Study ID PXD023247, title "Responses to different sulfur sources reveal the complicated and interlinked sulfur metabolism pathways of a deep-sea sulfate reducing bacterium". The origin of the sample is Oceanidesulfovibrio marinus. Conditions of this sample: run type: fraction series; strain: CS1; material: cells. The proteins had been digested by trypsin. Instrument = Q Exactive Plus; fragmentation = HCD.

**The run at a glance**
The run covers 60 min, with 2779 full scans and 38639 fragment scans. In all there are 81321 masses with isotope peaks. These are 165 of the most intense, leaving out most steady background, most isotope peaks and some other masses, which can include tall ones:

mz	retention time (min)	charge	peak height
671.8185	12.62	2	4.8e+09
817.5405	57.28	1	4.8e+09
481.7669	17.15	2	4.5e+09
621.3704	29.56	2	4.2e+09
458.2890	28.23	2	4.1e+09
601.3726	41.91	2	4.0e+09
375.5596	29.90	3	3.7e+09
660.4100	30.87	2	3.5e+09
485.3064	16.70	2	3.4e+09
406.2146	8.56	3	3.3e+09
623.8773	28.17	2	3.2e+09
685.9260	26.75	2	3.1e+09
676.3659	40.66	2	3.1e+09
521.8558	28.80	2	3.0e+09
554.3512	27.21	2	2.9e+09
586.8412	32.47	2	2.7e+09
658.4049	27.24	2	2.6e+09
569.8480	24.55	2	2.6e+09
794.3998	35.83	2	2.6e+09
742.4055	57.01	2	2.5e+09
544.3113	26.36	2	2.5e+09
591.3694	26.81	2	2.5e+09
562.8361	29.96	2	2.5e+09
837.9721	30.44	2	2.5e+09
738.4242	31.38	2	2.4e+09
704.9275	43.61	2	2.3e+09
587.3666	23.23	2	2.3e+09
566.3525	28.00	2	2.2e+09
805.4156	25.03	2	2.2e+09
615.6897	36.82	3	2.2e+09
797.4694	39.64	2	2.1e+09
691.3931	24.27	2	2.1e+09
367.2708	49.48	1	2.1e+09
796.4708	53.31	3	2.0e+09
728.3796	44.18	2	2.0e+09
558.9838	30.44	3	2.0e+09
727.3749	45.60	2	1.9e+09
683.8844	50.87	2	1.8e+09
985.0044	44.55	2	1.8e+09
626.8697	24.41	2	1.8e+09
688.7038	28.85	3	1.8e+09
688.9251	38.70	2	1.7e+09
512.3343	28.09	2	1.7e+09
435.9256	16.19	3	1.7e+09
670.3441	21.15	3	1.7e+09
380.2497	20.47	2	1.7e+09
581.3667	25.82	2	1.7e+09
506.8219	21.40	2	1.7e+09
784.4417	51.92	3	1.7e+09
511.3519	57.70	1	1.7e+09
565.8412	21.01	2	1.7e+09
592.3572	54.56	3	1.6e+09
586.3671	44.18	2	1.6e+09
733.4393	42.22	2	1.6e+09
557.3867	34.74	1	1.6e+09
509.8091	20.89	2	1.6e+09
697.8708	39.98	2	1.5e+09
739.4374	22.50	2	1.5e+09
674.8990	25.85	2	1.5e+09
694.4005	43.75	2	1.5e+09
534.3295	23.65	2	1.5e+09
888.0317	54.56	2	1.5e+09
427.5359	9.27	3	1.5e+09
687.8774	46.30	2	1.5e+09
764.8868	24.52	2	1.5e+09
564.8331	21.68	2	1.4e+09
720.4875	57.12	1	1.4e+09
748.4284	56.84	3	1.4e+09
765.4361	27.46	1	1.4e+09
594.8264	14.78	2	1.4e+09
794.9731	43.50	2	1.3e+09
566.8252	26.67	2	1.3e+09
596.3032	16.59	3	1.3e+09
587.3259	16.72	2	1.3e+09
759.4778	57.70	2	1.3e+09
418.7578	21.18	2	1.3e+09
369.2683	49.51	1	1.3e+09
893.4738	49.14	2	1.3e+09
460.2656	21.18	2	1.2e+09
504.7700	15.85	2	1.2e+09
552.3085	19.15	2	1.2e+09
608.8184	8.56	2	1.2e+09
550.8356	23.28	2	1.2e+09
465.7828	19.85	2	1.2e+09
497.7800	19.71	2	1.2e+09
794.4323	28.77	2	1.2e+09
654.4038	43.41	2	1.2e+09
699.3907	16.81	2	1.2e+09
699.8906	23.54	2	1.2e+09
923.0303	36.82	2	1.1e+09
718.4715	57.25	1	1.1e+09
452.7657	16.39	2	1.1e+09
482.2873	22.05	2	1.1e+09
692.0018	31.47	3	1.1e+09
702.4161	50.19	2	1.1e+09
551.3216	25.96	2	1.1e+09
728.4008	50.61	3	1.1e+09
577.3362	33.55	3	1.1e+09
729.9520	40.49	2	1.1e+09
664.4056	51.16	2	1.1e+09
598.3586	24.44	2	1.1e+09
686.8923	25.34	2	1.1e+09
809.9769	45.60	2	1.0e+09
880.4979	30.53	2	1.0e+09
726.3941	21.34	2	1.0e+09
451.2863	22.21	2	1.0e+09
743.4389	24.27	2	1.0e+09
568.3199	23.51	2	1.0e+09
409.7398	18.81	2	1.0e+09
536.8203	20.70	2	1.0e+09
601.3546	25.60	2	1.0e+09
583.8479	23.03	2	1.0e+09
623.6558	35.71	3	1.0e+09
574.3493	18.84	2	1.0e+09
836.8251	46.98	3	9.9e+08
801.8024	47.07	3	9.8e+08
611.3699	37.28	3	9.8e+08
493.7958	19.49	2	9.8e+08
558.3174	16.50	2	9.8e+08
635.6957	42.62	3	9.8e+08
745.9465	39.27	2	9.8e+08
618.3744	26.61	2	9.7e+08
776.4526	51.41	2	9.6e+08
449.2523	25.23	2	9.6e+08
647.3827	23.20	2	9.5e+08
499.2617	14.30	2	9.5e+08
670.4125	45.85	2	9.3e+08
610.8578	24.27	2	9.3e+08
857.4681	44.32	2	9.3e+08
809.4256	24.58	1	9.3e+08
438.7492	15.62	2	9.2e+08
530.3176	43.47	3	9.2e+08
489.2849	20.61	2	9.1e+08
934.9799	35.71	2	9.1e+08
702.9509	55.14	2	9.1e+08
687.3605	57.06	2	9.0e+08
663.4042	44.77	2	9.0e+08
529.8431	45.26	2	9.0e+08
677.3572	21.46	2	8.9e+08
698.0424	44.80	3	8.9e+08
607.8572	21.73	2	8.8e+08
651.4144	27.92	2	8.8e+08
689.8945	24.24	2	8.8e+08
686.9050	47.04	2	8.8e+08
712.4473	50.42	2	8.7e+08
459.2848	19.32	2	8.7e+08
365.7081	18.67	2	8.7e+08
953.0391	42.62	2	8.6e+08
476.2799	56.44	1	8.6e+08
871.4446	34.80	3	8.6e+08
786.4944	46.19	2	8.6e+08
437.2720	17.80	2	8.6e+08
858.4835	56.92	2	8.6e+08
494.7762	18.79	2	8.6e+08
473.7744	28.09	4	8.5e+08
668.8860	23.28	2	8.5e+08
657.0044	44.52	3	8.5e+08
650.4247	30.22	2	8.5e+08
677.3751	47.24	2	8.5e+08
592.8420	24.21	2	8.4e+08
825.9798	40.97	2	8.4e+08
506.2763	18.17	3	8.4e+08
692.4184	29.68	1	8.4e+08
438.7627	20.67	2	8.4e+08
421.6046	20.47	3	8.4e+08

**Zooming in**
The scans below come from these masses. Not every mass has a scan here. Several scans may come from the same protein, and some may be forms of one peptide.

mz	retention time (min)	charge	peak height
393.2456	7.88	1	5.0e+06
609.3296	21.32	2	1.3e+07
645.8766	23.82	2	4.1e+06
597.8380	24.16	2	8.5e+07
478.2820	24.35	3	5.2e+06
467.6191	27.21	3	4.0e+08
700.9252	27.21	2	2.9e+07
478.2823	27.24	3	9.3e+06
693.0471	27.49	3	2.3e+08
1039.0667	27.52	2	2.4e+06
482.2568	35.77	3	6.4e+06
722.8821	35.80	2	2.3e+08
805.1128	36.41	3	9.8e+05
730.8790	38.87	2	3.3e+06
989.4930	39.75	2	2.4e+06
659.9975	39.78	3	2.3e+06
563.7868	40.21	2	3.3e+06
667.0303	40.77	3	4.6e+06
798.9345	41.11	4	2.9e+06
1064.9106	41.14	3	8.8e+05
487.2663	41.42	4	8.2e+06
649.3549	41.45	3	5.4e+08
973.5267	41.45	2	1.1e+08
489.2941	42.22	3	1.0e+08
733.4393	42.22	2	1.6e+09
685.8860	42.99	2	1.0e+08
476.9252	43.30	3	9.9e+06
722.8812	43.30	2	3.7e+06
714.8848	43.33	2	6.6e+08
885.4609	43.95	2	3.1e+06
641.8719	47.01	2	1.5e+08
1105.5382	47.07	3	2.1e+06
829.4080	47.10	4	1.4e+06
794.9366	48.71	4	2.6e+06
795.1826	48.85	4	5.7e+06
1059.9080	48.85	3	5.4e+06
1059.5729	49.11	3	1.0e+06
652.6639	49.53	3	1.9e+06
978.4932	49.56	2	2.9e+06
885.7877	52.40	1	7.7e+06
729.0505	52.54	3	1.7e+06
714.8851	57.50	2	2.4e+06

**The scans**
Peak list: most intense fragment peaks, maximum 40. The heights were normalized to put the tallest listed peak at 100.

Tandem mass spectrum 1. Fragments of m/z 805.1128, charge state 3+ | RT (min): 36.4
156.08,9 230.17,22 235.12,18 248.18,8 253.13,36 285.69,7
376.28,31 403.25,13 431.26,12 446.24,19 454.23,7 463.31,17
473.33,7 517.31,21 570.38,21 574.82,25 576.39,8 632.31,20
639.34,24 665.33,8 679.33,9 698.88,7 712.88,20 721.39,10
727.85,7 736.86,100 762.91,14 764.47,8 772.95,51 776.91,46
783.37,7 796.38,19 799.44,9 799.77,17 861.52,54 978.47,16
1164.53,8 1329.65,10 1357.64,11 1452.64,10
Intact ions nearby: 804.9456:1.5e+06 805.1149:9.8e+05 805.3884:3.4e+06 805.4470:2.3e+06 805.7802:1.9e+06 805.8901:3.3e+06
Fragment assignments:
- tag ion, 230.17
- y1, 376.28
- b2^2, 403.25
- y6^2, 431.26
- y2, 463.31
- b4^2, 517.31
- b5^2, 574.82
- y3, 576.39
- b6^2, 639.34
- b7^2, 712.88
- y5, 764.47
- b8^2, 776.91
- precursor-NH3^3, 799.44
- precursor-NH3^3+i, 799.77
- y6, 861.52
Likeliest peptide: [+229.1629]-K[+229.1629]W[+31.9898]IDDEFQPSTLSK[+229.1629] - 0.90
Source protein: Carbohydrate ABC transporter substrate-binding protein (DQK91_16830, A0A6P1ZCR0)

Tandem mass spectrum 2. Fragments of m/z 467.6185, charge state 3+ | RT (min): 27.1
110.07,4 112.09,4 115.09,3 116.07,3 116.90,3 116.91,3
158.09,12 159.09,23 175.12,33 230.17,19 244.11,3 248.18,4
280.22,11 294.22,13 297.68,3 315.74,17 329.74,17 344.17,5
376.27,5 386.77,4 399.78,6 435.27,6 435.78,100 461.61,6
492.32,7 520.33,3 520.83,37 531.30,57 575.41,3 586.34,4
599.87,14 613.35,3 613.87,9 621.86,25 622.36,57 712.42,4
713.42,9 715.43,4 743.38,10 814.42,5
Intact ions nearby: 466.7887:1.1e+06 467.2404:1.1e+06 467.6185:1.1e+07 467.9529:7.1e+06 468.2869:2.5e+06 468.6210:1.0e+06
Fragment assignments:
- Imm-R-NH3, 112.09
- y1-NH3, 158.09
- Imm-W, 159.09
- y1, 175.12
- tag ion, 230.17
- internal GW, 244.11
- b1^2, 294.22
- b2^2, 329.74
- y2-NH3, 344.17
- b4^2, 435.78
- precursor-H2O^3, 461.61
- b5^2, 492.32
- b6^2, 520.83
- y4, 531.30
- b7^2, 613.87
- y6, 743.38
- y7, 814.42
Likeliest peptide: [+229.1629]-K[+229.1629]APDLGWR - 0.99
Source protein: Carbohydrate ABC transporter substrate-binding protein (DQK91_16830, A0A6P1ZCR0)

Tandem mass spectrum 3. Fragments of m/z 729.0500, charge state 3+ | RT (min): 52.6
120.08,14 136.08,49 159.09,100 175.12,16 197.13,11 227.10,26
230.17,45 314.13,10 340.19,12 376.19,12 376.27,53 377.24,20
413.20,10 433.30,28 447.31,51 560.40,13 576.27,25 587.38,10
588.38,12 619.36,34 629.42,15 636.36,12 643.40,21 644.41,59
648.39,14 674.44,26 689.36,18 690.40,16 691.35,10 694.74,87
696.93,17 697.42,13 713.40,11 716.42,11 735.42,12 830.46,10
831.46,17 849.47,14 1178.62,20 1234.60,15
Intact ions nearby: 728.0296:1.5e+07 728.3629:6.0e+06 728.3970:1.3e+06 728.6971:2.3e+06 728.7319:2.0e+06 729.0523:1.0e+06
Fragment assignments:
- Imm-Y, 136.08
- Imm-W, 159.09
- tag ion, 230.17
- y1, 376.27
- y2, 433.30
- y4, 619.36
- b4, 636.36
- y5, 690.40
- b5, 735.42
- b6-H2O, 831.46
- b6, 849.47
- b9, 1178.62
Likeliest peptide: [+229.1629]-SGYVVNLTDWMAGEGK[+229.1629] - 0.99
Source protein: Carbohydrate ABC transporter substrate-binding protein (DQK91_16830, A0A6P1ZCR0)

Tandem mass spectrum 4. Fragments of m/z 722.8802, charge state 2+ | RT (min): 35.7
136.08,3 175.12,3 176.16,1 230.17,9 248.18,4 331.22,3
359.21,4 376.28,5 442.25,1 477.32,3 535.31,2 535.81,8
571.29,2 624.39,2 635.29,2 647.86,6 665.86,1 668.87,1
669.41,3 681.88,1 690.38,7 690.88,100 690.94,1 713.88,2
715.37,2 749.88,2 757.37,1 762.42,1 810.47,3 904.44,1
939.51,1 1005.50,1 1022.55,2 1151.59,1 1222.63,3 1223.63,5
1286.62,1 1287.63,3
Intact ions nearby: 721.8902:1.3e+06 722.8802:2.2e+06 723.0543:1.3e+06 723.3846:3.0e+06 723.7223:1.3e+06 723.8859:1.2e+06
Fragment assignments:
- tag ion, 230.17
- a1, 331.22
- b1, 359.21
- y1, 376.28
- b2-CH4SO, 442.25
- y2, 477.32
- b3-CH4SO, 571.29
- y3, 624.39
- b3, 635.29
- precursor-CH4SO^2, 690.88
- precursor-H2O^2, 713.88
- b4-CH4SO, 757.37
- y4, 810.47
- b5-CH4SO, 904.44
- y5, 939.51
- y6-CH4SO, 1022.55
Likeliest peptide: [+229.1629]-EM[+15.9949]EWFTK[+229.1629] - 0.90
Source protein: Carbohydrate ABC transporter substrate-binding protein (DQK91_16830, A0A6P1ZCR0)

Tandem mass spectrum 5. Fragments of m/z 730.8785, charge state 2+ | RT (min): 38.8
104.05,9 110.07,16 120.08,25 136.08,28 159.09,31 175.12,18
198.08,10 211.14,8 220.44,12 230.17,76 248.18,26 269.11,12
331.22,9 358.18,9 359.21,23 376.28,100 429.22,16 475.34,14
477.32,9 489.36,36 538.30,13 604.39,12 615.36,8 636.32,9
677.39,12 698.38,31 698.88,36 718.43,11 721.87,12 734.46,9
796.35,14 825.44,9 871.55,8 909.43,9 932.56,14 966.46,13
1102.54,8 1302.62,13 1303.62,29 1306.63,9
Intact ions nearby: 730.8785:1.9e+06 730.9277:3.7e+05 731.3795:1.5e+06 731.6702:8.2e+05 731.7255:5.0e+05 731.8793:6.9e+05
Against scan 4, the neutral mass is about 16.00 Da heavier. Recurring here: scan 4's b1, y1 and y2.
Fragment assignments:
- Imm-M, 104.05
- Imm-F, 120.08
- Imm-W, 159.09
- tag ion, 230.17
- a1, 331.22
- b1, 359.21
- y1, 376.28
- y2, 477.32
- precursor-H2O^2, 721.87
- y4-NH3, 825.44
- y6, 1102.54
Likeliest peptide: [+229.1629]-EMEW[+31.9898]FTK[+229.1629] - 0.85
Source protein: Carbohydrate ABC transporter substrate-binding protein (DQK91_16830, A0A6P1ZCR0)

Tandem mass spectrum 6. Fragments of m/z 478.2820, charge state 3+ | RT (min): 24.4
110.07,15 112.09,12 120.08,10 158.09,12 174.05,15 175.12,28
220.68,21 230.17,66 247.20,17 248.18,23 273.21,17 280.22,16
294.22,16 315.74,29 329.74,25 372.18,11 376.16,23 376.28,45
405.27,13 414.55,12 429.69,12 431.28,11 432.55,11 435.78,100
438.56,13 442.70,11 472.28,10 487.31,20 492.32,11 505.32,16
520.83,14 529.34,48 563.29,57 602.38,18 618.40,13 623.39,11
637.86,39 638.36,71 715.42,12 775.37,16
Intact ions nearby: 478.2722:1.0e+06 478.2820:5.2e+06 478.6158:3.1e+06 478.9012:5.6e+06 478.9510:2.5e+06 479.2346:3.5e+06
Compared with scan 2, this peptide measures about 31.99 Da heavier. The peaks in common include scan 2's b1^2, b2^2, b4^2, b5^2, b6^2 and y1. Moved by the same mass: that scan's y4 to 563.29, y6 to 775.37.
Fragment assignments:
- Imm-R-NH3, 112.09
- y1-NH3, 158.09
- y1, 175.12
- tag ion, 230.17
- b1^2, 294.22
- b2^2, 329.74
- y2-NH3, 376.16
- b4^2, 435.78
- precursor-H2O^3, 472.28
- b5^2, 492.32
- b6^2, 520.83
- y4, 563.29
- y6, 775.37
Likeliest peptide: [+229.1629]-K[+229.1629]APDLGW[+31.9898]R - 0.90
Source protein: Carbohydrate ABC transporter substrate-binding protein (DQK91_16830, A0A6P1ZCR0)

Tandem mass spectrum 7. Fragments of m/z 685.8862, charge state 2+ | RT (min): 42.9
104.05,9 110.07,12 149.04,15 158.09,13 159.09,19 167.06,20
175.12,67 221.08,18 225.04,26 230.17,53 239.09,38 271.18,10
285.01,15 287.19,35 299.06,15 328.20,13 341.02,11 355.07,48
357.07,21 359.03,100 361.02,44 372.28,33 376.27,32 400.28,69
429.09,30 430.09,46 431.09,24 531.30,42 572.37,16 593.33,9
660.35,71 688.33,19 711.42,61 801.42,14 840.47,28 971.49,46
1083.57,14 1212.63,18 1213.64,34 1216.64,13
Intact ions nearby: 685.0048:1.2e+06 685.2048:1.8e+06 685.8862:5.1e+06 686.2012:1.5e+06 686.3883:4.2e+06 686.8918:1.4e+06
Fragment assignments:
- y1-NH3, 158.09
- Imm-W, 159.09
- y1, 175.12
- tag ion, 230.17
- y2-NH3, 271.18
- b1, 287.19
- y3-NH3, 328.20
- a2, 372.28
- b2, 400.28
- y4, 531.30
- y5, 660.35
- b5, 711.42
- b6, 840.47
- y8, 971.49
- b8, 1083.57
Likeliest peptide: [+229.1629]-GLPVDEWGIR - 0.99
Source protein: Carbohydrate ABC transporter substrate-binding protein (DQK91_16830, A0A6P1ZCR0)

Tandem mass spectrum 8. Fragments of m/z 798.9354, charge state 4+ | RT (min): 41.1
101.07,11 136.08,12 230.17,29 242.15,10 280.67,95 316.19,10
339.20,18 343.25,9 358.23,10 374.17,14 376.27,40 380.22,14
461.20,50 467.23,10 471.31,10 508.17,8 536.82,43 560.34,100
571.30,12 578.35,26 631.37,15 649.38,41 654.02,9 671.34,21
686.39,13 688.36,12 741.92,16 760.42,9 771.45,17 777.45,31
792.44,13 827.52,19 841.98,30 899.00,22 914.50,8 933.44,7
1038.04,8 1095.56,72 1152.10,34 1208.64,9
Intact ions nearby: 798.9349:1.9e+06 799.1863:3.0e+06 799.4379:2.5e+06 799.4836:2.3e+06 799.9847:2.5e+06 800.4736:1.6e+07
Fragment assignments:
- Imm-Q, 101.07
- Imm-Y, 136.08
- tag ion, 230.17
- internal IQ, 242.15
- b1, 343.25
- y1, 376.27
- internal NYDD, 508.17
- b5^2, 536.82
- y2-H2O, 560.34
- y2, 578.35
- y3-H2O, 631.37
- y3, 649.38
- b9^2, 741.92
- y4-NH3, 760.42
- y4, 777.45
- b10^2, 792.44
- b11^2, 841.98
- b12^2, 899.00
- b14^2, 1038.04
- b15^2, 1095.56
- b16^2, 1152.10
- b17^2, 1208.64
Likeliest peptide: [+229.1629]-LENEK[+229.1629]PQGQTVNYDDLIQAW[+15.9949]K[+229.1629] - 0.90
Source protein: Carbohydrate ABC transporter substrate-binding protein (DQK91_16830, A0A6P1ZCR0)

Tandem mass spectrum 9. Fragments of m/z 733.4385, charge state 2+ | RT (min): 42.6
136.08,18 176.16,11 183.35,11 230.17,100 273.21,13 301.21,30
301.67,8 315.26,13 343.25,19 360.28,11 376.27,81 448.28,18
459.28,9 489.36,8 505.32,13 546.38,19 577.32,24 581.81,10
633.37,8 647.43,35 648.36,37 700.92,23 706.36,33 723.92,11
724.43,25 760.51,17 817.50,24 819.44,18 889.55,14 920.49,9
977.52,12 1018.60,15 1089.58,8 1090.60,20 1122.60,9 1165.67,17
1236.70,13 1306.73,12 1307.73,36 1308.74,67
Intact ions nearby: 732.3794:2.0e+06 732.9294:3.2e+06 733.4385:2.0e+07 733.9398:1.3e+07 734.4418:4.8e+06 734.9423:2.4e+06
Fragment assignments:
- tag ion, 230.17
- a1, 273.21
- b1, 301.21
- y1, 376.27
- b2, 448.28
- y2, 489.36
- y3, 546.38
- b3, 577.32
- y4, 647.43
- b4, 706.36
- precursor-H2O^2, 724.43
- y5, 760.51
- b5, 819.44
- y6, 889.55
- b6, 920.49
- b7, 977.52
- y7, 1018.60
- b8, 1090.60
- y8, 1165.67
Likeliest peptide: [+229.1629]-AFEEITGIK[+229.1629] - 0.99
Source protein: Carbohydrate ABC transporter substrate-binding protein (DQK91_16830, A0A6P1ZCR0)

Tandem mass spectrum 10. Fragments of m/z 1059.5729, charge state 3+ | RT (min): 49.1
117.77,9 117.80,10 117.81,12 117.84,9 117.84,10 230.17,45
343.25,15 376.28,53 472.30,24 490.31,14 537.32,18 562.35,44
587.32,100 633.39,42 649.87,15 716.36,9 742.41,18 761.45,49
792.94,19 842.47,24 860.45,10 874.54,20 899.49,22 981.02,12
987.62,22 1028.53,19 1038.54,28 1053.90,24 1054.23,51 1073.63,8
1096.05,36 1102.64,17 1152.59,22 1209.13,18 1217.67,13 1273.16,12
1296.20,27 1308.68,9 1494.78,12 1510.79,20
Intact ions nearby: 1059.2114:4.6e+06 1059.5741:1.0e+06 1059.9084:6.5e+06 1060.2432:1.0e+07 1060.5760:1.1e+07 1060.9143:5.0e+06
Fragment assignments:
- tag ion, 230.17
- b1, 343.25
- y1, 376.28
- b2, 472.30
- y2, 562.35
- y3, 633.39
- y4, 761.45
- y5, 874.54
- y6, 987.62
- precursor-NH3^3, 1053.90
- precursor-NH3^3+i, 1054.23
- y7, 1102.64
- y8, 1217.67
- y18^2, 1296.20
- y10, 1494.78
Likeliest peptide: [+229.1629]-LENEK[+229.1629]PQGQTVNYDDLIQAWK[+229.1629] - 0.90
Source protein: Carbohydrate ABC transporter substrate-binding protein (DQK91_16830, A0A6P1ZCR0)

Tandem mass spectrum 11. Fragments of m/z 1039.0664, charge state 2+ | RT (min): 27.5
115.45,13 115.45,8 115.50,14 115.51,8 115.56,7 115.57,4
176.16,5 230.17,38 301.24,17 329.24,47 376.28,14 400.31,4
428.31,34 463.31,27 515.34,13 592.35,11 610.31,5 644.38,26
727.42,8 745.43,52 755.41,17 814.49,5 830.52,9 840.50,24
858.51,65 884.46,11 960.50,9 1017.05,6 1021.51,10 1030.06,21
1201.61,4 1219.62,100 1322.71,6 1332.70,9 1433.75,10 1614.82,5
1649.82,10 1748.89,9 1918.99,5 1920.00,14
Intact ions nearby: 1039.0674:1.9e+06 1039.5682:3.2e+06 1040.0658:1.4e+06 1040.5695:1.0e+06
Fragment assignments:
- tag ion, 230.17
- a1, 301.24
- b1, 329.24
- y1, 376.28
- a2, 400.31
- b2, 428.31
- y2, 463.31
- b3, 515.34
- y3, 592.35
- y8^2, 610.31
- b4, 644.38
- b5-H2O, 727.42
- b5, 745.43
- y4, 755.41
- a6, 830.52
- b6-H2O, 840.50
- b6, 858.51
- y5, 884.46
- y6, 1021.51
- precursor-H2O^2, 1030.06
- y8-H2O, 1201.61
- y8, 1219.62
- b10, 1322.71
- y9, 1332.70
- y10, 1433.75
- b12, 1614.82
- y12, 1649.82
- y13, 1748.89
Likeliest peptide: [+229.1629]-VVSETIPTHEYESK[+229.1629] - 0.99
Source protein: Carbohydrate ABC transporter substrate-binding protein (DQK91_16830, A0A6P1ZCR0)

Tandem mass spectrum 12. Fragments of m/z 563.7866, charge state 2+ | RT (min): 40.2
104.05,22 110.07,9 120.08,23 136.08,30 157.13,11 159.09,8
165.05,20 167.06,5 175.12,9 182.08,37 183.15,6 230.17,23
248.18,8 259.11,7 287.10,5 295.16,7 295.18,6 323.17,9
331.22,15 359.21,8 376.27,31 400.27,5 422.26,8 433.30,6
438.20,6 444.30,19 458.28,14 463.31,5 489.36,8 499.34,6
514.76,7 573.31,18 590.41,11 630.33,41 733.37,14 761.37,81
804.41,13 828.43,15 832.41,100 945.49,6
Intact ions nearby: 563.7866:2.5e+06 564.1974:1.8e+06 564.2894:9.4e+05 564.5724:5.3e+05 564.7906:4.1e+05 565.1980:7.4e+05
Fragment assignments:
- Imm-M, 104.05
- Imm-Y, 136.08
- y1, 182.08
- tag ion, 230.17
- y2, 295.16
- a1, 331.22
- b1, 359.21
- b2, 458.28
- b3, 573.31
- b4, 630.33
- a5, 733.37
- b5, 761.37
- a6, 804.41
- b6, 832.41
- b7, 945.49
Likeliest peptide: [+229.1629]-EVDGMAIY - 0.99
Source protein: Carbohydrate ABC transporter substrate-binding protein (DQK91_16830, A0A6P1ZCR0)

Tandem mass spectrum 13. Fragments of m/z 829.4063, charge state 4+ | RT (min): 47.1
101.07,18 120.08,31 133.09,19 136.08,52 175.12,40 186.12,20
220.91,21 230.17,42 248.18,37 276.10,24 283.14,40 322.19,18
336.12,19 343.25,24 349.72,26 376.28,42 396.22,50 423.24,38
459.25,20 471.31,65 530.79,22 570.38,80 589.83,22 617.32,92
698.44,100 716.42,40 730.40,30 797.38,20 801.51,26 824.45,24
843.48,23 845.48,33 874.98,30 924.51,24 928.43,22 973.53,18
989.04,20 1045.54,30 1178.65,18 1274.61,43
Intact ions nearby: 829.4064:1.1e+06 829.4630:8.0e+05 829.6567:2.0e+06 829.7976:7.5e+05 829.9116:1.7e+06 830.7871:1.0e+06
Fragment assignments:
- Imm-Q, 101.07
- Imm-F, 120.08
- Imm-Y, 136.08
- y1, 175.12
- tag ion, 230.17
- internal QM[+15.9949], 276.10
- y2, 322.19
- internal DGY, 336.12
- b1, 343.25
- y3, 459.25
- b2, 471.31
- b3, 570.38
- y5, 617.32
- b4, 698.44
- y6, 730.40
- y14^2, 797.38
- y7, 843.48
- b5, 845.48
- y16^2, 928.43
- b6, 973.53
- y9, 1045.54
- y11, 1274.61
Likeliest peptide: [+229.1629]-LQVQM[+15.9949]QSGENVFDGYVNDSDLIGTHFR - 0.99
Source protein: Carbohydrate ABC transporter substrate-binding protein (DQK91_16830, A0A6P1ZCR0)

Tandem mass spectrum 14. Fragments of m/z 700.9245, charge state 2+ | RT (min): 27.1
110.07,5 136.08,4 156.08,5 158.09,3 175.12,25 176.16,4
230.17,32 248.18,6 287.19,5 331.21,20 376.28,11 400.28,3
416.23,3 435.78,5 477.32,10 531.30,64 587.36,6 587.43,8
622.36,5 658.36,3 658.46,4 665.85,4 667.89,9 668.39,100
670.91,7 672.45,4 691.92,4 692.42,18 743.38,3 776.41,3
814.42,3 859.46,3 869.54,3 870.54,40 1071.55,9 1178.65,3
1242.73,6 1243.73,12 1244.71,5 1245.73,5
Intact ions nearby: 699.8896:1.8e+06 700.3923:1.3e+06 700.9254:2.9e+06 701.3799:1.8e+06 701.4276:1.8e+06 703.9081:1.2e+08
The same neutral mass as scan 2, in a different charge state and at about the same time. The peaks in common include that scan's b4^2, y1, y4, y6 and y7.
Fragment assignments:
- y1-NH3, 158.09
- y1, 175.12
- tag ion, 230.17
- b4^2, 435.78
- y4, 531.30
- b1, 587.43
- b2, 658.46
- precursor-H2O^2, 691.92
- precursor-NH3^2, 692.42
- y6, 743.38
- y7, 814.42
- b4, 870.54
Likeliest peptide: [+229.1629]-K[+229.1629]APDLGWR - 0.95
Source protein: Carbohydrate ABC transporter substrate-binding protein (DQK91_16830, A0A6P1ZCR0)

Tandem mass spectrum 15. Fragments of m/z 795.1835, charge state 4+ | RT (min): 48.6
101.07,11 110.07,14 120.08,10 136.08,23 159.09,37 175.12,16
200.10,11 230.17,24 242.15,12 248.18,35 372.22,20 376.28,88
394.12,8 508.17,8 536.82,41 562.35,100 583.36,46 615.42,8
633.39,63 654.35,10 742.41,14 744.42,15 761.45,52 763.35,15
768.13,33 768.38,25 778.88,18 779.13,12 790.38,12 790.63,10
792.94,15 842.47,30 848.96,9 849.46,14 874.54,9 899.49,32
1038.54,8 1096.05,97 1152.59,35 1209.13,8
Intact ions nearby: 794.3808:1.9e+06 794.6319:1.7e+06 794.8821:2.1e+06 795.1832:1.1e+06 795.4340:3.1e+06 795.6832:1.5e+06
Fragment assignments:
- Imm-Q, 101.07
- Imm-Y, 136.08
- Imm-W, 159.09
- internal QA, 200.10
- tag ion, 230.17
- internal IQ, 242.15
- y1, 376.28
- internal YDD, 394.12
- internal NYDD, 508.17
- b5^2, 536.82
- y2, 562.35
- y3, 633.39
- b9^2, 742.41
- y4-NH3, 744.42
- y4, 761.45
- b10^2, 792.94
- b11^2, 842.47
- y5, 874.54
- b12^2, 899.49
- b14^2, 1038.54
- b15^2, 1096.05
- b16^2, 1152.59
- b17^2, 1209.13
Likeliest peptide: [+229.1629]-LENEK[+229.1629]PQ[+0.9840]GQTVNYDDLIQAWK[+229.1629] - 0.45; alternatively [+229.1629]-LENEK[+229.1629]PQGQ[+0.9840]TVNYDDLIQAWK[+229.1629] - 0.45
The doubt is over which residue is modified.
Source protein: Carbohydrate ABC transporter substrate-binding protein (DQK91_16830, A0A6P1ZCR0)

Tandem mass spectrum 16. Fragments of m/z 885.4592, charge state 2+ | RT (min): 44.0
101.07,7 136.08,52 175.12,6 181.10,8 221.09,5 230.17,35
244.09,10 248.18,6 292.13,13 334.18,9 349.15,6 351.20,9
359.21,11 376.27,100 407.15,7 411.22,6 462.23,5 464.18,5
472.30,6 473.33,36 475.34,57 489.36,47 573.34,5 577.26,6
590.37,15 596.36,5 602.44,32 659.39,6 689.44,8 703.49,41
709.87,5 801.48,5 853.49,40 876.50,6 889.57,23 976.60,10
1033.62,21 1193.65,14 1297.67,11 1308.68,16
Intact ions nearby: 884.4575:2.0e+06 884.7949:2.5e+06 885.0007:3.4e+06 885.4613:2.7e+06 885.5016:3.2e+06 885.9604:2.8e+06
Fragment assignments:
- Imm-Q, 101.07
- Imm-Y, 136.08
- internal GY, 221.09
- tag ion, 230.17
- internal QD, 244.09
- internal YQ, 292.13
- b3, 334.18
- internal GYQ, 349.15
- y1, 376.27
- internal YQD, 407.15
- b4, 462.23
- internal GYQD, 464.18
- y2, 489.36
- b5, 577.26
- y3, 602.44
- y4, 703.49
- y10-H2O^2, 709.87
- y5, 889.57
- y6, 976.60
- y7, 1033.62
- y8, 1193.65
- y9, 1308.68
Likeliest peptide: LGYQDC[+57.0215]GSWTLLK[+229.1629] - 0.99
Source protein: Carbohydrate ABC transporter substrate-binding protein (DQK91_16830, A0A6P1ZCR0)

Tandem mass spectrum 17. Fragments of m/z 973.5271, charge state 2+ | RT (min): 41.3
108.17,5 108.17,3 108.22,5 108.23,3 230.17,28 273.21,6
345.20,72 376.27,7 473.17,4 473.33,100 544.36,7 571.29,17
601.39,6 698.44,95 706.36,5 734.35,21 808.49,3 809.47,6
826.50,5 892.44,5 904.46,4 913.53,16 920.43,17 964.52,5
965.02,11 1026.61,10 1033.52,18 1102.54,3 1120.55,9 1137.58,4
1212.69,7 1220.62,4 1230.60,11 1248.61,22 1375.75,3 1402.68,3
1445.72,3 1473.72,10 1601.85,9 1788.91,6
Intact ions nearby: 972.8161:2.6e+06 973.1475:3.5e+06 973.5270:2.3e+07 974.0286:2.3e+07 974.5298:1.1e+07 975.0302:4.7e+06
Fragment assignments:
- tag ion, 230.17
- b1, 345.20
- y1, 376.27
- y2, 473.33
- y3, 544.36
- b3, 571.29
- y4, 601.39
- y5, 698.44
- a4, 706.36
- b4, 734.35
- y6-NH3, 809.47
- y6, 826.50
- a5, 892.44
- y7, 913.53
- b5, 920.43
- precursor-H2O^2, 964.52
- precursor-NH3^2, 965.02
- y8, 1026.61
- b6, 1033.52
- b7-H2O, 1102.54
- b7, 1120.55
- y9, 1212.69
- a8, 1220.62
- b8-H2O, 1230.60
- b8, 1248.61
- y10, 1375.75
- b10, 1402.68
- a11, 1445.72
- b11, 1473.72
- y12, 1601.85
Likeliest peptide: [+229.1629]-DPEYWLSQPGAPK[+229.1629] - 0.99
Source protein: Carbohydrate ABC transporter substrate-binding protein (DQK91_16830, A0A6P1ZCR0)

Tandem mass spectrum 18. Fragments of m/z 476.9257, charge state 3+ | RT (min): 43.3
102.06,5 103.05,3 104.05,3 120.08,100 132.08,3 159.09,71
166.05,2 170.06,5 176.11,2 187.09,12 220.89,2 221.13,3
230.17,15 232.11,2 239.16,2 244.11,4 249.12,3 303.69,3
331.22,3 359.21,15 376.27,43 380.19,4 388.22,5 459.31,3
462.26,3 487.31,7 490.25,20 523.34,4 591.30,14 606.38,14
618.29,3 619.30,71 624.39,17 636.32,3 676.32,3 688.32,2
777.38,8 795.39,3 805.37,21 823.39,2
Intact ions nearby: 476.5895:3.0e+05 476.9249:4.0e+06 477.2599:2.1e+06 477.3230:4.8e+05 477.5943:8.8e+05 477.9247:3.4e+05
Relative to scan 4, the neutral mass is about 15.99 Da lighter. Recurring here: that scan's b1, y1 and y3. Moved by the same mass: that scan's b3 to 619.30.
Fragment assignments:
- Imm-E, 102.06
- Imm-M, 104.05
- Imm-F, 120.08
- Imm-W, 159.09
- internal FT-CO, 221.13
- tag ion, 230.17
- y2^2, 239.16
- internal FT, 249.12
- y3-H2O^2, 303.69
- a1, 331.22
- b1, 359.21
- y1, 376.27
- y2-H2O, 459.31
- a2, 462.26
- b2, 490.25
- a3, 591.30
- y3-H2O, 606.38
- b3, 619.30
- y3, 624.39
- a4, 777.38
- b4, 805.37
Likeliest peptide: [+229.1629]-EMEWFTK[+229.1629] - 0.99
Source protein: Carbohydrate ABC transporter substrate-binding protein (DQK91_16830, A0A6P1ZCR0)

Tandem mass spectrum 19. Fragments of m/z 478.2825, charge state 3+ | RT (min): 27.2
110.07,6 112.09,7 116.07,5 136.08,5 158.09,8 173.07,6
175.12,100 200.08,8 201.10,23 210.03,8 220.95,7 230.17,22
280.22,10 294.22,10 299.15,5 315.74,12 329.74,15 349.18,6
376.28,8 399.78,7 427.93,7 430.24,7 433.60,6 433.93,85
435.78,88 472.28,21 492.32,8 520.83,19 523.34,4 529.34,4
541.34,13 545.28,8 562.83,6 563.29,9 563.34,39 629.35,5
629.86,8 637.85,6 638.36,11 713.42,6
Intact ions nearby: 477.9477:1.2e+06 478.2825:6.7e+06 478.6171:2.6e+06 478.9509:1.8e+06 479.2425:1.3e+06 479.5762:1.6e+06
The same precursor as scan 6, but 3 min later. Recurring here: scan 6's b1^2, b2^2, b4^2, b5^2, b6^2, y1 and y4.
Fragment assignments:
- Imm-R-NH3, 112.09
- y1-NH3, 158.09
- y1, 175.12
- tag ion, 230.17
- b1^2, 294.22
- b2^2, 329.74
- b4^2, 435.78
- precursor-H2O^3, 472.28
- b5^2, 492.32
- b6^2, 520.83
- y4-H2O, 545.28
- y4, 563.29
- b7^2, 629.86
Likeliest peptide: [+229.1629]-K[+229.1629]APDLGW[+31.9898]R - 0.90
Source protein: Carbohydrate ABC transporter substrate-binding protein (DQK91_16830, A0A6P1ZCR0)

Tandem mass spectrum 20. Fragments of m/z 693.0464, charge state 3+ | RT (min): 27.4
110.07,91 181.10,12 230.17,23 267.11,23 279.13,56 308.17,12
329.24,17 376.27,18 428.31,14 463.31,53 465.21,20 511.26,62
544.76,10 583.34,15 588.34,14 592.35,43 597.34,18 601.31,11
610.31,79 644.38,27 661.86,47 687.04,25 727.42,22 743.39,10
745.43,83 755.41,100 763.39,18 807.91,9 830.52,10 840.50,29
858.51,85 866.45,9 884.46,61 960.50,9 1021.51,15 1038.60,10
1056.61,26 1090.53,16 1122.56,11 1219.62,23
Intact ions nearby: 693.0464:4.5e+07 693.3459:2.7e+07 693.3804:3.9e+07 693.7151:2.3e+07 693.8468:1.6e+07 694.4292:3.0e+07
The same neutral mass as scan 11, in a different charge state and at about the same time. Recurring here: that scan's y1, y2, y3, y4, y5, y6, y8 and y8^2.
Fragment assignments:
- Imm-H, 110.07
- tag ion, 230.17
- internal HE, 267.11
- b1, 329.24
- y1, 376.27
- b2, 428.31
- y2, 463.31
- internal PTHE, 465.21
- y6^2, 511.26
- b9-H2O^2, 588.34
- y3, 592.35
- b9^2, 597.34
- y8-H2O^2, 601.31
- y8^2, 610.31
- b4, 644.38
- b10^2, 661.86
- precursor-H2O^3, 687.04
- b5-H2O, 727.42
- b11^2, 743.39
- b5, 745.43
- y4, 755.41
- b12^2, 807.91
- a6, 830.52
- b6-H2O, 840.50
- b6, 858.51
- y5-H2O, 866.45
- y5, 884.46
- y6, 1021.51
- b8-H2O, 1038.60
- b8, 1056.61
- y7, 1122.56
- y8, 1219.62
Likeliest peptide: [+229.1629]-VVSETIPTHEYESK[+229.1629] - 0.99
Source protein: Carbohydrate ABC transporter substrate-binding protein (DQK91_16830, A0A6P1ZCR0)

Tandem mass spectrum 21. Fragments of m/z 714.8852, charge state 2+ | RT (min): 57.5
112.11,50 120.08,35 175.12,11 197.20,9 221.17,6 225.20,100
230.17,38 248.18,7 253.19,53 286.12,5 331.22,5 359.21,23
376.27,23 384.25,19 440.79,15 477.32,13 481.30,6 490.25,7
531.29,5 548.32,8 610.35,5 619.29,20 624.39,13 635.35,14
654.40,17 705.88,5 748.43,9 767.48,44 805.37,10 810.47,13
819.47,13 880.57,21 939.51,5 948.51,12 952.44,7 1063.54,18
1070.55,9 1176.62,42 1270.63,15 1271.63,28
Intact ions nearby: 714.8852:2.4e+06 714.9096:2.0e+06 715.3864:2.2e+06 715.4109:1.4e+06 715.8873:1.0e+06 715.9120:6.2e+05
The same neutral mass as scan 18, at another charge, but 14 min later. The peaks in common include that scan's b1, b2, b3, b4, y1 and y3.
Fragment assignments:
- Imm-F, 120.08
- tag ion, 230.17
- a1, 331.22
- b1, 359.21
- y1, 376.27
- y2, 477.32
- b2, 490.25
- b3, 619.29
- y3, 624.39
- precursor-H2O^2, 705.88
- b4, 805.37
- y4, 810.47
- y5, 939.51
- b5, 952.44
- y6, 1070.55
Likeliest peptide: [+229.1629]-EMEWFTK[+229.1629] - 0.99
Source protein: Carbohydrate ABC transporter substrate-binding protein (DQK91_16830, A0A6P1ZCR0)

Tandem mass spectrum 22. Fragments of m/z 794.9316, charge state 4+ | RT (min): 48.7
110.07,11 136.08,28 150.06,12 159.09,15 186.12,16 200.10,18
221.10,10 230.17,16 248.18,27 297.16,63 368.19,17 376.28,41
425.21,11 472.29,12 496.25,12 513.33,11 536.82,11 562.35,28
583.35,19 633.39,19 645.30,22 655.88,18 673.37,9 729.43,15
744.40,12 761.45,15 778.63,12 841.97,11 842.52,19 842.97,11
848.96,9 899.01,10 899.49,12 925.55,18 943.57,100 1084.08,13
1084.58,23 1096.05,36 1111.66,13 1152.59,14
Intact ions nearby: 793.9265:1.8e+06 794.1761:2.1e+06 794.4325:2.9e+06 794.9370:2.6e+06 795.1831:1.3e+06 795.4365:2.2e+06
The same neutral mass as scan 10, at another charge and at about the same time. The peaks in common include that scan's y1, y2, y3 and y4.
Fragment assignments:
- Imm-Y, 136.08
- Imm-W, 159.09
- tag ion, 230.17
- y1, 376.28
- b5^2, 536.82
- y2, 562.35
- y3, 633.39
- y4, 761.45
Likeliest peptide: [+229.1629]-LENEK[+229.1629]PQGQTVNYDDLIQAWK[+229.1629] - 0.90
Source protein: Carbohydrate ABC transporter substrate-binding protein (DQK91_16830, A0A6P1ZCR0)

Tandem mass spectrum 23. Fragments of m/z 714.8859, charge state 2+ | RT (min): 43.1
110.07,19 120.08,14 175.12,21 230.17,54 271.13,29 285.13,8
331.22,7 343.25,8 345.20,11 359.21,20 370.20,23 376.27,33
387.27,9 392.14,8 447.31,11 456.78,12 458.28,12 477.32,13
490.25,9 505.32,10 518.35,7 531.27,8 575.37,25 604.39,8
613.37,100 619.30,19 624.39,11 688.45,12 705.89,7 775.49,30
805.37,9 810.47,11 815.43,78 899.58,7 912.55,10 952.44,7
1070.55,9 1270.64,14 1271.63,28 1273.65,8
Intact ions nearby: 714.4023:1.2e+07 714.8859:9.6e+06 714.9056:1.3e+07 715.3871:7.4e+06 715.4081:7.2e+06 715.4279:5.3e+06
Same precursor as scan 21, but 14 min earlier. Shared peaks include scan 21's b3, b4, b5, y1, y2, y3, y4 and y6.
Fragment assignments:
- Imm-F, 120.08
- tag ion, 230.17
- a1, 331.22
- b1, 359.21
- y1, 376.27
- y2, 477.32
- b2, 490.25
- b3, 619.30
- y3, 624.39
- b4, 805.37
- y4, 810.47
- b5, 952.44
- y6, 1070.55
Likeliest peptide: [+229.1629]-EMEWFTK[+229.1629] - 0.99
Source protein: Carbohydrate ABC transporter substrate-binding protein (DQK91_16830, A0A6P1ZCR0)

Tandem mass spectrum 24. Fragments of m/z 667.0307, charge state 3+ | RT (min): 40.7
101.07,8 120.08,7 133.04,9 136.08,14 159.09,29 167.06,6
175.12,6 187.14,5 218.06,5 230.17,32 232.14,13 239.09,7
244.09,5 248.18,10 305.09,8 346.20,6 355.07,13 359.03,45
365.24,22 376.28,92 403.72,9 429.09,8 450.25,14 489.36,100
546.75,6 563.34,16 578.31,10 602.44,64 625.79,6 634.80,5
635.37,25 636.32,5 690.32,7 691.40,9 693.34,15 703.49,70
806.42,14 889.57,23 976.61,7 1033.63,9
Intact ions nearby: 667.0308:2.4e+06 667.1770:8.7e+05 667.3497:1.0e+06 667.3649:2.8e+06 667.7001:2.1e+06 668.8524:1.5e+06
Relative to scan 16, the neutral mass is about 229.17 Da heavier. Recurring here: that scan's y1, y2, y3, y4, y5, y6 and y7. Moved by the same mass: scan 16's b3 to 563.34, b4 to 691.40, b5 to 806.42.
Fragment assignments:
- Imm-Q, 101.07
- Imm-C(cam), 133.04
- Imm-Y, 136.08
- Imm-W, 159.09
- internal C[+57.0215]G, 218.06
- tag ion, 230.17
- internal QD, 244.09
- internal C[+57.0215]GS, 305.09
- y1, 376.28
- y2, 489.36
- b3, 563.34
- y3, 602.44
- b4, 691.40
- y4, 703.49
- b5, 806.42
- y5, 889.57
- y6, 976.61
- y7, 1033.63
Likeliest peptide: [+229.1629]-LGYQDC[+57.0215]GSWTLLK[+229.1629] - 0.99
Source protein: Carbohydrate ABC transporter substrate-binding protein (DQK91_16830, A0A6P1ZCR0)

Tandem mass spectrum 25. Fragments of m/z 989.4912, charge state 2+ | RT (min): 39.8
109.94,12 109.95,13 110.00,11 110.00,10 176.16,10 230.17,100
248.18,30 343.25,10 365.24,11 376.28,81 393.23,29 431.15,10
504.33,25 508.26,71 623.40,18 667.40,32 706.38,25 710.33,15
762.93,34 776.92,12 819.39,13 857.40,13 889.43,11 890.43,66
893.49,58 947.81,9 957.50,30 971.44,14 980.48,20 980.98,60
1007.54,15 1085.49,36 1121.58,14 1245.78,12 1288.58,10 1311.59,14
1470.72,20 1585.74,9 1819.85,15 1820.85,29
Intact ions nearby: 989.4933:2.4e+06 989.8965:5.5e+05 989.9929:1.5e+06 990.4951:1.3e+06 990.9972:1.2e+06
Fragment assignments:
- tag ion, 230.17
- a1, 365.24
- y1, 376.28
- b1, 393.23
- y2, 504.33
- b2, 508.26
- y3, 667.40
- b3, 710.33
- b4, 857.40
- y5, 893.49
- b5, 971.44
- precursor-H2O^2, 980.48
- precursor-NH3^2, 980.98
- y6, 1007.54
- b6, 1085.49
- y7, 1121.58
- b8, 1311.59
- y9, 1470.72
- y10, 1585.74
Likeliest peptide: [+229.1629]-YDW[+15.9949]FNNPEYQK[+229.1629] - 0.90
Source protein: Carbohydrate ABC transporter substrate-binding protein (DQK91_16830, A0A6P1ZCR0)

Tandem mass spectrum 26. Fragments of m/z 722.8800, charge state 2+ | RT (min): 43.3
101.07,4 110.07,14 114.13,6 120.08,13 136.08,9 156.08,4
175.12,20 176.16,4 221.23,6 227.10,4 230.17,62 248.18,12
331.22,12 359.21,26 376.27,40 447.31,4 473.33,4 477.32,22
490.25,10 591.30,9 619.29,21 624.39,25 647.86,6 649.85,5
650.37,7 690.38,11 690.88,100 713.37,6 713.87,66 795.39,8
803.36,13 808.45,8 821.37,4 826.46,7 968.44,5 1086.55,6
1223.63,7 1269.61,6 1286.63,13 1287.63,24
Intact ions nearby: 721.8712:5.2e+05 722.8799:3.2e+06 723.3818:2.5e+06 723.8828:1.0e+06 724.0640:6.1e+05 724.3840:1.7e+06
Same precursor as scan 4, but 8 min later. A modification may sit on another residue here, which would move the fragments between the two sites. The peaks in common include that scan's b1, y1, y2 and y3.
Fragment assignments:
- Imm-F, 120.08
- tag ion, 230.17
- a1, 331.22
- b1, 359.21
- y1, 376.27
- y2, 477.32
- b2, 490.25
- a3, 591.30
- b3, 619.29
- y3, 624.39
- precursor-H2O^2, 713.87
- b4-H2O, 803.36
- y4-H2O, 808.45
- b4, 821.37
- y4, 826.46
- b5, 968.44
- y6, 1086.55
Likeliest peptide: [+229.1629]-EMEW[+15.9949]FTK[+229.1629] - 0.98
Source protein: Carbohydrate ABC transporter substrate-binding protein (DQK91_16830, A0A6P1ZCR0)

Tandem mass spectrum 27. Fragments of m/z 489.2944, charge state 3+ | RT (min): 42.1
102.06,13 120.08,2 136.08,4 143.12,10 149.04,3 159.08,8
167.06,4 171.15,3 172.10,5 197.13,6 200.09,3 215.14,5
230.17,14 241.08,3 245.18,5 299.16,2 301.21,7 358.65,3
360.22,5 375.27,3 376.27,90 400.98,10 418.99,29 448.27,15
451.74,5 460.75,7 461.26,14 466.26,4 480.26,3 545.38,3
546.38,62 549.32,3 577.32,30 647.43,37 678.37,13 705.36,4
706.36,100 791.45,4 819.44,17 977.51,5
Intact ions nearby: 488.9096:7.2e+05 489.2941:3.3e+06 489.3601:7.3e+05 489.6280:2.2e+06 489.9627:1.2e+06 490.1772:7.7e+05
Same neutral mass as scan 9, in a different charge state and at about the same time. Recurring here: scan 9's b2, b3, b4, b5, b7, y1, y3 and y4.
Fragment assignments:
- Imm-E, 102.06
- Imm-F, 120.08
- internal TG, 159.08
- internal IT-H2O, 197.13
- internal IT, 215.14
- tag ion, 230.17
- y2^2, 245.18
- b1, 301.21
- y1, 376.27
- b2, 448.27
- y3, 546.38
- a3, 549.32
- b3, 577.32
- y4, 647.43
- a4, 678.37
- b4, 706.36
- a5, 791.45
- b5, 819.44
- b7, 977.51
Likeliest peptide: [+229.1629]-AFEEITGIK[+229.1629] - 0.99
Source protein: Carbohydrate ABC transporter substrate-binding protein (DQK91_16830, A0A6P1ZCR0)

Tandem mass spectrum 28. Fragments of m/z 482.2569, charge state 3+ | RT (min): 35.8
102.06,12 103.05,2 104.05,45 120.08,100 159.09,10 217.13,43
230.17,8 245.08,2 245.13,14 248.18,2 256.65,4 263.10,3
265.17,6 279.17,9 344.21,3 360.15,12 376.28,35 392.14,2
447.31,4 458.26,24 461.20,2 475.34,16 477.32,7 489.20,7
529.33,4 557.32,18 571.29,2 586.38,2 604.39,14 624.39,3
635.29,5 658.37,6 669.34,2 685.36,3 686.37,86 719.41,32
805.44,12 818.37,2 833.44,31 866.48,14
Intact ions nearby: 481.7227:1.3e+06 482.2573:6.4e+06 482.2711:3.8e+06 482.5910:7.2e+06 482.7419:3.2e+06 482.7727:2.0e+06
Same neutral mass as scan 4, at another charge and at about the same time. The peaks in common include scan 4's b3, y1, y2 and y3.
Fragment assignments:
- Imm-E, 102.06
- Imm-M, 104.05
- Imm-F, 120.08
- Imm-W, 159.09
- tag ion, 230.17
- y1, 376.28
- y2, 477.32
- b3-CH4SO, 571.29
- y3, 624.39
- b3, 635.29
Likeliest peptide: [+229.1629]-EM[+15.9949]EWFTK[+229.1629] - 0.95
Source protein: Carbohydrate ABC transporter substrate-binding protein (DQK91_16830, A0A6P1ZCR0)

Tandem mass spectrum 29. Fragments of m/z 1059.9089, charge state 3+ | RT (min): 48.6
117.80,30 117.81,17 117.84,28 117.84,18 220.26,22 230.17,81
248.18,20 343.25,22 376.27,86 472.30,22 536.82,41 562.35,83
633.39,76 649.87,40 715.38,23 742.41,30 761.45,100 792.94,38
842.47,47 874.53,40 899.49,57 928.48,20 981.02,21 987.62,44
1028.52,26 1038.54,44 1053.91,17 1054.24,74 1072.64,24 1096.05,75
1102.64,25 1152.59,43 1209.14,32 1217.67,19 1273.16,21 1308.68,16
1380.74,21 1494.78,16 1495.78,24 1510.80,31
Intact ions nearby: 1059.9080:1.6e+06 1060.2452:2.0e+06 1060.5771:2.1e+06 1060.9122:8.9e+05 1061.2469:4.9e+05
Compared with scan 22, the neutral mass is about 1.01 Da heavier. Shared peaks include scan 22's b5^2, y1, y2, y3 and y4.
Fragment assignments:
- tag ion, 230.17
- b1, 343.25
- y1, 376.27
- b2, 472.30
- b5^2, 536.82
- y2, 562.35
- y3, 633.39
- b7^2, 649.87
- b4, 715.38
- b9^2, 742.41
- y4, 761.45
- b10^2, 792.94
- b11^2, 842.47
- y5, 874.53
- b12^2, 899.49
- b13^2, 981.02
- y6, 987.62
- b14^2, 1038.54
- precursor-H2O^3, 1053.91
- precursor-NH3^3, 1054.24
- b5, 1072.64
- b15^2, 1096.05
- y7, 1102.64
- b16^2, 1152.59
- b17^2, 1209.14
- y8, 1217.67
- b18^2, 1273.16
- b19^2, 1308.68
- y9, 1380.74
- y10, 1494.78
- y10+i, 1495.78
Likeliest peptide: [+229.1629]-LENEK[+229.1629]PQ[+0.9840]GQTVNYDDLIQAWK[+229.1629] - 0.90
Source protein: Carbohydrate ABC transporter substrate-binding protein (DQK91_16830, A0A6P1ZCR0)

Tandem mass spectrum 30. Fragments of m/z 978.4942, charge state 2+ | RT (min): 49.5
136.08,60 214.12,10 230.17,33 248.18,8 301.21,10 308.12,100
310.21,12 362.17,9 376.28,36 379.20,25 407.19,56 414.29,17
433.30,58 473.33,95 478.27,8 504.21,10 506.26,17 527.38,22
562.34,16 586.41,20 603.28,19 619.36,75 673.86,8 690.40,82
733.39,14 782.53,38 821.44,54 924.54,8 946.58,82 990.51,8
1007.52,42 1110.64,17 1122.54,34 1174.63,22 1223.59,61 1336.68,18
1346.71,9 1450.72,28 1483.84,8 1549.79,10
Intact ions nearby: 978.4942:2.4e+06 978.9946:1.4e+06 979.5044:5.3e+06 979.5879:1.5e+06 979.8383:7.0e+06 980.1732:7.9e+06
Compared with scan 3, the neutral mass is about 229.15 Da lighter. Recurring here: scan 3's y1, y2, y4 and y5. Moved by the same mass: that scan's b4 to 407.19, b5 to 506.26.
Fragment assignments:
- Imm-Y, 136.08
- internal VN, 214.12
- tag ion, 230.17
- b3, 308.12
- y1, 376.28
- a4, 379.20
- b4, 407.19
- y2, 433.30
- a5, 478.27
- b5, 506.26
- y3, 562.34
- b6-NH3, 603.28
- y4, 619.36
- y5, 690.40
- b7, 733.39
- y6, 821.44
- y7, 1007.52
- y8, 1122.54
- y9, 1223.59
- y10, 1336.68
- y11, 1450.72
- y12, 1549.79
Likeliest peptide: SGYVVNLTDWMAGEGK[+229.1629] - 0.99
Source protein: Carbohydrate ABC transporter substrate-binding protein (DQK91_16830, A0A6P1ZCR0)

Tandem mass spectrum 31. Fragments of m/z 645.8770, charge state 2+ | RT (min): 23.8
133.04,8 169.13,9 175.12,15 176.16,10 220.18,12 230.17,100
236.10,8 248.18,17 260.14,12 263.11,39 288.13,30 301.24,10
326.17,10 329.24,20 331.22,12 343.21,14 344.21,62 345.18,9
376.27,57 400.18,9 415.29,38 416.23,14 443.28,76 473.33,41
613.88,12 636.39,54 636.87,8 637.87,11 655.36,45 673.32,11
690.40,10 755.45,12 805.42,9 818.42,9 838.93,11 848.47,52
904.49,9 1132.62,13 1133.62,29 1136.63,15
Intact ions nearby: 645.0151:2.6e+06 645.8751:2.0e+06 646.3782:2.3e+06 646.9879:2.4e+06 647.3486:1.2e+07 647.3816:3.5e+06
Fragment assignments:
- tag ion, 230.17
- b1, 344.21
- y1, 376.27
- a2, 415.29
- b2, 443.28
- y2, 473.33
- y3, 636.39
- precursor-H2O^2, 636.87
- b4, 655.36
- b5, 818.42
- y5, 848.47
Likeliest peptide: [+229.1629]-NVPDYPK[+229.1629] - 0.98
Source protein: Carbohydrate ABC transporter substrate-binding protein (DQK91_16830, A0A6P1ZCR0)

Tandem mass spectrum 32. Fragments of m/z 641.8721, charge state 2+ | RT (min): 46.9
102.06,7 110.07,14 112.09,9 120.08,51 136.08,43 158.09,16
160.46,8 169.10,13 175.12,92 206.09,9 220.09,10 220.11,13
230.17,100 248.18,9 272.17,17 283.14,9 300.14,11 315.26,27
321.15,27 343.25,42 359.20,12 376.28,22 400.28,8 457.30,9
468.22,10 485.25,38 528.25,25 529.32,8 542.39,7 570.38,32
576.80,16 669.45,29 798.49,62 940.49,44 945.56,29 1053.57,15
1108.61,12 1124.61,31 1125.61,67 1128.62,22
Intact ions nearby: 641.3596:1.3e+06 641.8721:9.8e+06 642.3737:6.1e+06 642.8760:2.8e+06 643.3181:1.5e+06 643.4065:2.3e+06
Fragment assignments:
- Imm-E, 102.06
- Imm-R-NH3, 112.09
- Imm-F, 120.08
- Imm-Y, 136.08
- y1-NH3, 158.09
- y1, 175.12
- tag ion, 230.17
- a1, 315.26
- y2-NH3, 321.15
- b1, 343.25
- b2, 400.28
- b3, 457.30
- y3-NH3, 468.22
- y3, 485.25
- a4, 542.39
- b4, 570.38
- b5, 669.45
- b6, 798.49
- y8, 940.49
- b7, 945.56
- b8, 1108.61
Likeliest peptide: [+229.1629]-LGGLVEFYR - 0.99
Source protein: Carbohydrate ABC transporter substrate-binding protein (DQK91_16830, A0A6P1ZCR0)

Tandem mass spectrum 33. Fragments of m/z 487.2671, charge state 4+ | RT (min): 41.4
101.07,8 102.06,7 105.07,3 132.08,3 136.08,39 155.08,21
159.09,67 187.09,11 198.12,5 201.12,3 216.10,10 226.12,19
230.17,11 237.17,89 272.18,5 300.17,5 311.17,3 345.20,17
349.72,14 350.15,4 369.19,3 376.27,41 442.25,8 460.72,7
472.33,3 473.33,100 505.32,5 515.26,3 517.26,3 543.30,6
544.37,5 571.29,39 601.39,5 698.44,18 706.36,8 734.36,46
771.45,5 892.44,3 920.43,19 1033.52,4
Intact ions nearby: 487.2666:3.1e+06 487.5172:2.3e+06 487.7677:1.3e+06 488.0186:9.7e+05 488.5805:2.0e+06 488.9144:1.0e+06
The same neutral mass as scan 17, in a different charge state and at about the same time. The peaks in common include scan 17's b4, b5, b6, y1, y2, y3, y4 and y5.
Fragment assignments:
- Imm-Q, 101.07
- Imm-E, 102.06
- Imm-Y, 136.08
- internal PG, 155.08
- Imm-W, 159.09
- internal QP-CO, 198.12
- internal LS, 201.12
- internal SQ, 216.10
- internal QP, 226.12
- tag ion, 230.17
- y2^2, 237.17
- internal WL-CO, 272.18
- internal WL, 300.17
- b1, 345.20
- y5^2, 349.72
- internal YW, 350.15
- y1, 376.27
- b2, 442.25
- y2, 473.33
- internal WLSQ, 515.26
- a3, 543.30
- y3, 544.37
- b3, 571.29
- y4, 601.39
- y5, 698.44
- a4, 706.36
- b4, 734.36
- a5, 892.44
- b5, 920.43
- b6, 1033.52
Likeliest peptide: [+229.1629]-DPEYWLSQPGAPK[+229.1629] - 0.99
Source protein: Carbohydrate ABC transporter substrate-binding protein (DQK91_16830, A0A6P1ZCR0)

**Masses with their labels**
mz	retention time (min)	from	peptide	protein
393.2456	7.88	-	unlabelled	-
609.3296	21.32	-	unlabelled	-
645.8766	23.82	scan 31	[+229.1629]-NVPDYPK[+229.1629]	Carbohydrate ABC transporter substrate-binding protein (A0A6P1ZCR0)
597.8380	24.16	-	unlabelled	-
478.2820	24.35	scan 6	[+229.1629]-K[+229.1629]APDLGW[+31.9898]R	Carbohydrate ABC transporter substrate-binding protein (A0A6P1ZCR0)
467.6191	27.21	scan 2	[+229.1629]-K[+229.1629]APDLGWR	Carbohydrate ABC transporter substrate-binding protein (A0A6P1ZCR0)
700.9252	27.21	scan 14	[+229.1629]-K[+229.1629]APDLGWR	Carbohydrate ABC transporter substrate-binding protein (A0A6P1ZCR0)
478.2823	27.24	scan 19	[+229.1629]-K[+229.1629]APDLGW[+31.9898]R	Carbohydrate ABC transporter substrate-binding protein (A0A6P1ZCR0)
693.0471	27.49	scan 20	[+229.1629]-VVSETIPTHEYESK[+229.1629]	Carbohydrate ABC transporter substrate-binding protein (A0A6P1ZCR0)
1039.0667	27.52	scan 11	[+229.1629]-VVSETIPTHEYESK[+229.1629]	Carbohydrate ABC transporter substrate-binding protein (A0A6P1ZCR0)
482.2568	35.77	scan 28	[+229.1629]-EM[+15.9949]EWFTK[+229.1629]	Carbohydrate ABC transporter substrate-binding protein (A0A6P1ZCR0)
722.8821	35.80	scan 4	[+229.1629]-EM[+15.9949]EWFTK[+229.1629]	Carbohydrate ABC transporter substrate-binding protein (A0A6P1ZCR0)
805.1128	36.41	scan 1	[+229.1629]-K[+229.1629]W[+31.9898]IDDEFQPSTLSK[+229.1629]	Carbohydrate ABC transporter substrate-binding protein (A0A6P1ZCR0)
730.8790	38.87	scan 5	[+229.1629]-EMEW[+31.9898]FTK[+229.1629]	Carbohydrate ABC transporter substrate-binding protein (A0A6P1ZCR0)
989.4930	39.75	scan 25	[+229.1629]-YDW[+15.9949]FNNPEYQK[+229.1629]	Carbohydrate ABC transporter substrate-binding protein (A0A6P1ZCR0)
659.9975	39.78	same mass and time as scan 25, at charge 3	[+229.1629]-YDW[+15.9949]FNNPEYQK[+229.1629]	Carbohydrate ABC transporter substrate-binding protein (A0A6P1ZCR0)
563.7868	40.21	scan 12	[+229.1629]-EVDGMAIY	Carbohydrate ABC transporter substrate-binding protein (A0A6P1ZCR0)
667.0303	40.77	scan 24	[+229.1629]-LGYQDC[+57.0215]GSWTLLK[+229.1629]	Carbohydrate ABC transporter substrate-binding protein (A0A6P1ZCR0)
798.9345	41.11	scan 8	[+229.1629]-LENEK[+229.1629]PQGQTVNYDDLIQAW[+15.9949]K[+229.1629]	Carbohydrate ABC transporter substrate-binding protein (A0A6P1ZCR0)
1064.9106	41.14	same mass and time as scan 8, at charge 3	[+229.1629]-LENEK[+229.1629]PQGQTVNYDDLIQAW[+15.9949]K[+229.1629]	Carbohydrate ABC transporter substrate-binding protein (A0A6P1ZCR0)
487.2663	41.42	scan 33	[+229.1629]-DPEYWLSQPGAPK[+229.1629]	Carbohydrate ABC transporter substrate-binding protein (A0A6P1ZCR0)
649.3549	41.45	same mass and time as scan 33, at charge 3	[+229.1629]-DPEYWLSQPGAPK[+229.1629]	Carbohydrate ABC transporter substrate-binding protein (A0A6P1ZCR0)
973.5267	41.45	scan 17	[+229.1629]-DPEYWLSQPGAPK[+229.1629]	Carbohydrate ABC transporter substrate-binding protein (A0A6P1ZCR0)
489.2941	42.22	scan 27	[+229.1629]-AFEEITGIK[+229.1629]	Carbohydrate ABC transporter substrate-binding protein (A0A6P1ZCR0)
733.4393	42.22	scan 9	[+229.1629]-AFEEITGIK[+229.1629]	Carbohydrate ABC transporter substrate-binding protein (A0A6P1ZCR0)
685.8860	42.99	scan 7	[+229.1629]-GLPVDEWGIR	Carbohydrate ABC transporter substrate-binding protein (A0A6P1ZCR0)
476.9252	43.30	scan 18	[+229.1629]-EMEWFTK[+229.1629]	Carbohydrate ABC transporter substrate-binding protein (A0A6P1ZCR0)
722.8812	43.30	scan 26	[+229.1629]-EMEW[+15.9949]FTK[+229.1629]	Carbohydrate ABC transporter substrate-binding protein (A0A6P1ZCR0)
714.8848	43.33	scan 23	[+229.1629]-EMEWFTK[+229.1629]	Carbohydrate ABC transporter substrate-binding protein (A0A6P1ZCR0)
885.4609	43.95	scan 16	LGYQDC[+57.0215]GSWTLLK[+229.1629]	Carbohydrate ABC transporter substrate-binding protein (A0A6P1ZCR0)
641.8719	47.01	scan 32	[+229.1629]-LGGLVEFYR	Carbohydrate ABC transporter substrate-binding protein (A0A6P1ZCR0)
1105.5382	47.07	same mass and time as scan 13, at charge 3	[+229.1629]-LQVQM[+15.9949]QSGENVFDGYVNDSDLIGTHFR	Carbohydrate ABC transporter substrate-binding protein (A0A6P1ZCR0)
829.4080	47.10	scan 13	[+229.1629]-LQVQM[+15.9949]QSGENVFDGYVNDSDLIGTHFR	Carbohydrate ABC transporter substrate-binding protein (A0A6P1ZCR0)
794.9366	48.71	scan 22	[+229.1629]-LENEK[+229.1629]PQGQTVNYDDLIQAWK[+229.1629]	Carbohydrate ABC transporter substrate-binding protein (A0A6P1ZCR0)
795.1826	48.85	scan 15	[+229.1629]-LENEK[+229.1629]PQ[+0.9840]GQTVNYDDLIQAWK[+229.1629] (site uncertain)	Carbohydrate ABC transporter substrate-binding protein (A0A6P1ZCR0)
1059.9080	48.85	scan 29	[+229.1629]-LENEK[+229.1629]PQ[+0.9840]GQTVNYDDLIQAWK[+229.1629]	Carbohydrate ABC transporter substrate-binding protein (A0A6P1ZCR0)
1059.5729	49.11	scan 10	[+229.1629]-LENEK[+229.1629]PQGQTVNYDDLIQAWK[+229.1629]	Carbohydrate ABC transporter substrate-binding protein (A0A6P1ZCR0)
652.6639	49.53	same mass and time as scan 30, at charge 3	SGYVVNLTDWMAGEGK[+229.1629]	Carbohydrate ABC transporter substrate-binding protein (A0A6P1ZCR0)
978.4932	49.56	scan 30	SGYVVNLTDWMAGEGK[+229.1629]	Carbohydrate ABC transporter substrate-binding protein (A0A6P1ZCR0)
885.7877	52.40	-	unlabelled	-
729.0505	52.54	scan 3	[+229.1629]-SGYVVNLTDWMAGEGK[+229.1629]	Carbohydrate ABC transporter substrate-binding protein (A0A6P1ZCR0)
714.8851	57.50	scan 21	[+229.1629]-EMEWFTK[+229.1629]	Carbohydrate ABC transporter substrate-binding protein (A0A6P1ZCR0)

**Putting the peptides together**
- Scans 1, 2, 3, 4, 5, 6, 7, 8, 9, 10, 11, 12, 13, 14, 15, 16, 17, 18, 19, 20, 21, 22, 23, 24, 25, 26, 27, 28, 29, 30, 31, 32 and 33: 15 peptides of Carbohydrate ABC transporter substrate-binding protein (DQK91_16830, A0A6P1ZCR0). These scans cover residues 37-50, 56-62, 74-87, 92-100, 115-157, 198-208, 240-247, 255-262, 281-290, 395-407, 458-466, 479-485, 540-552 and 555-575 of its 580 residues.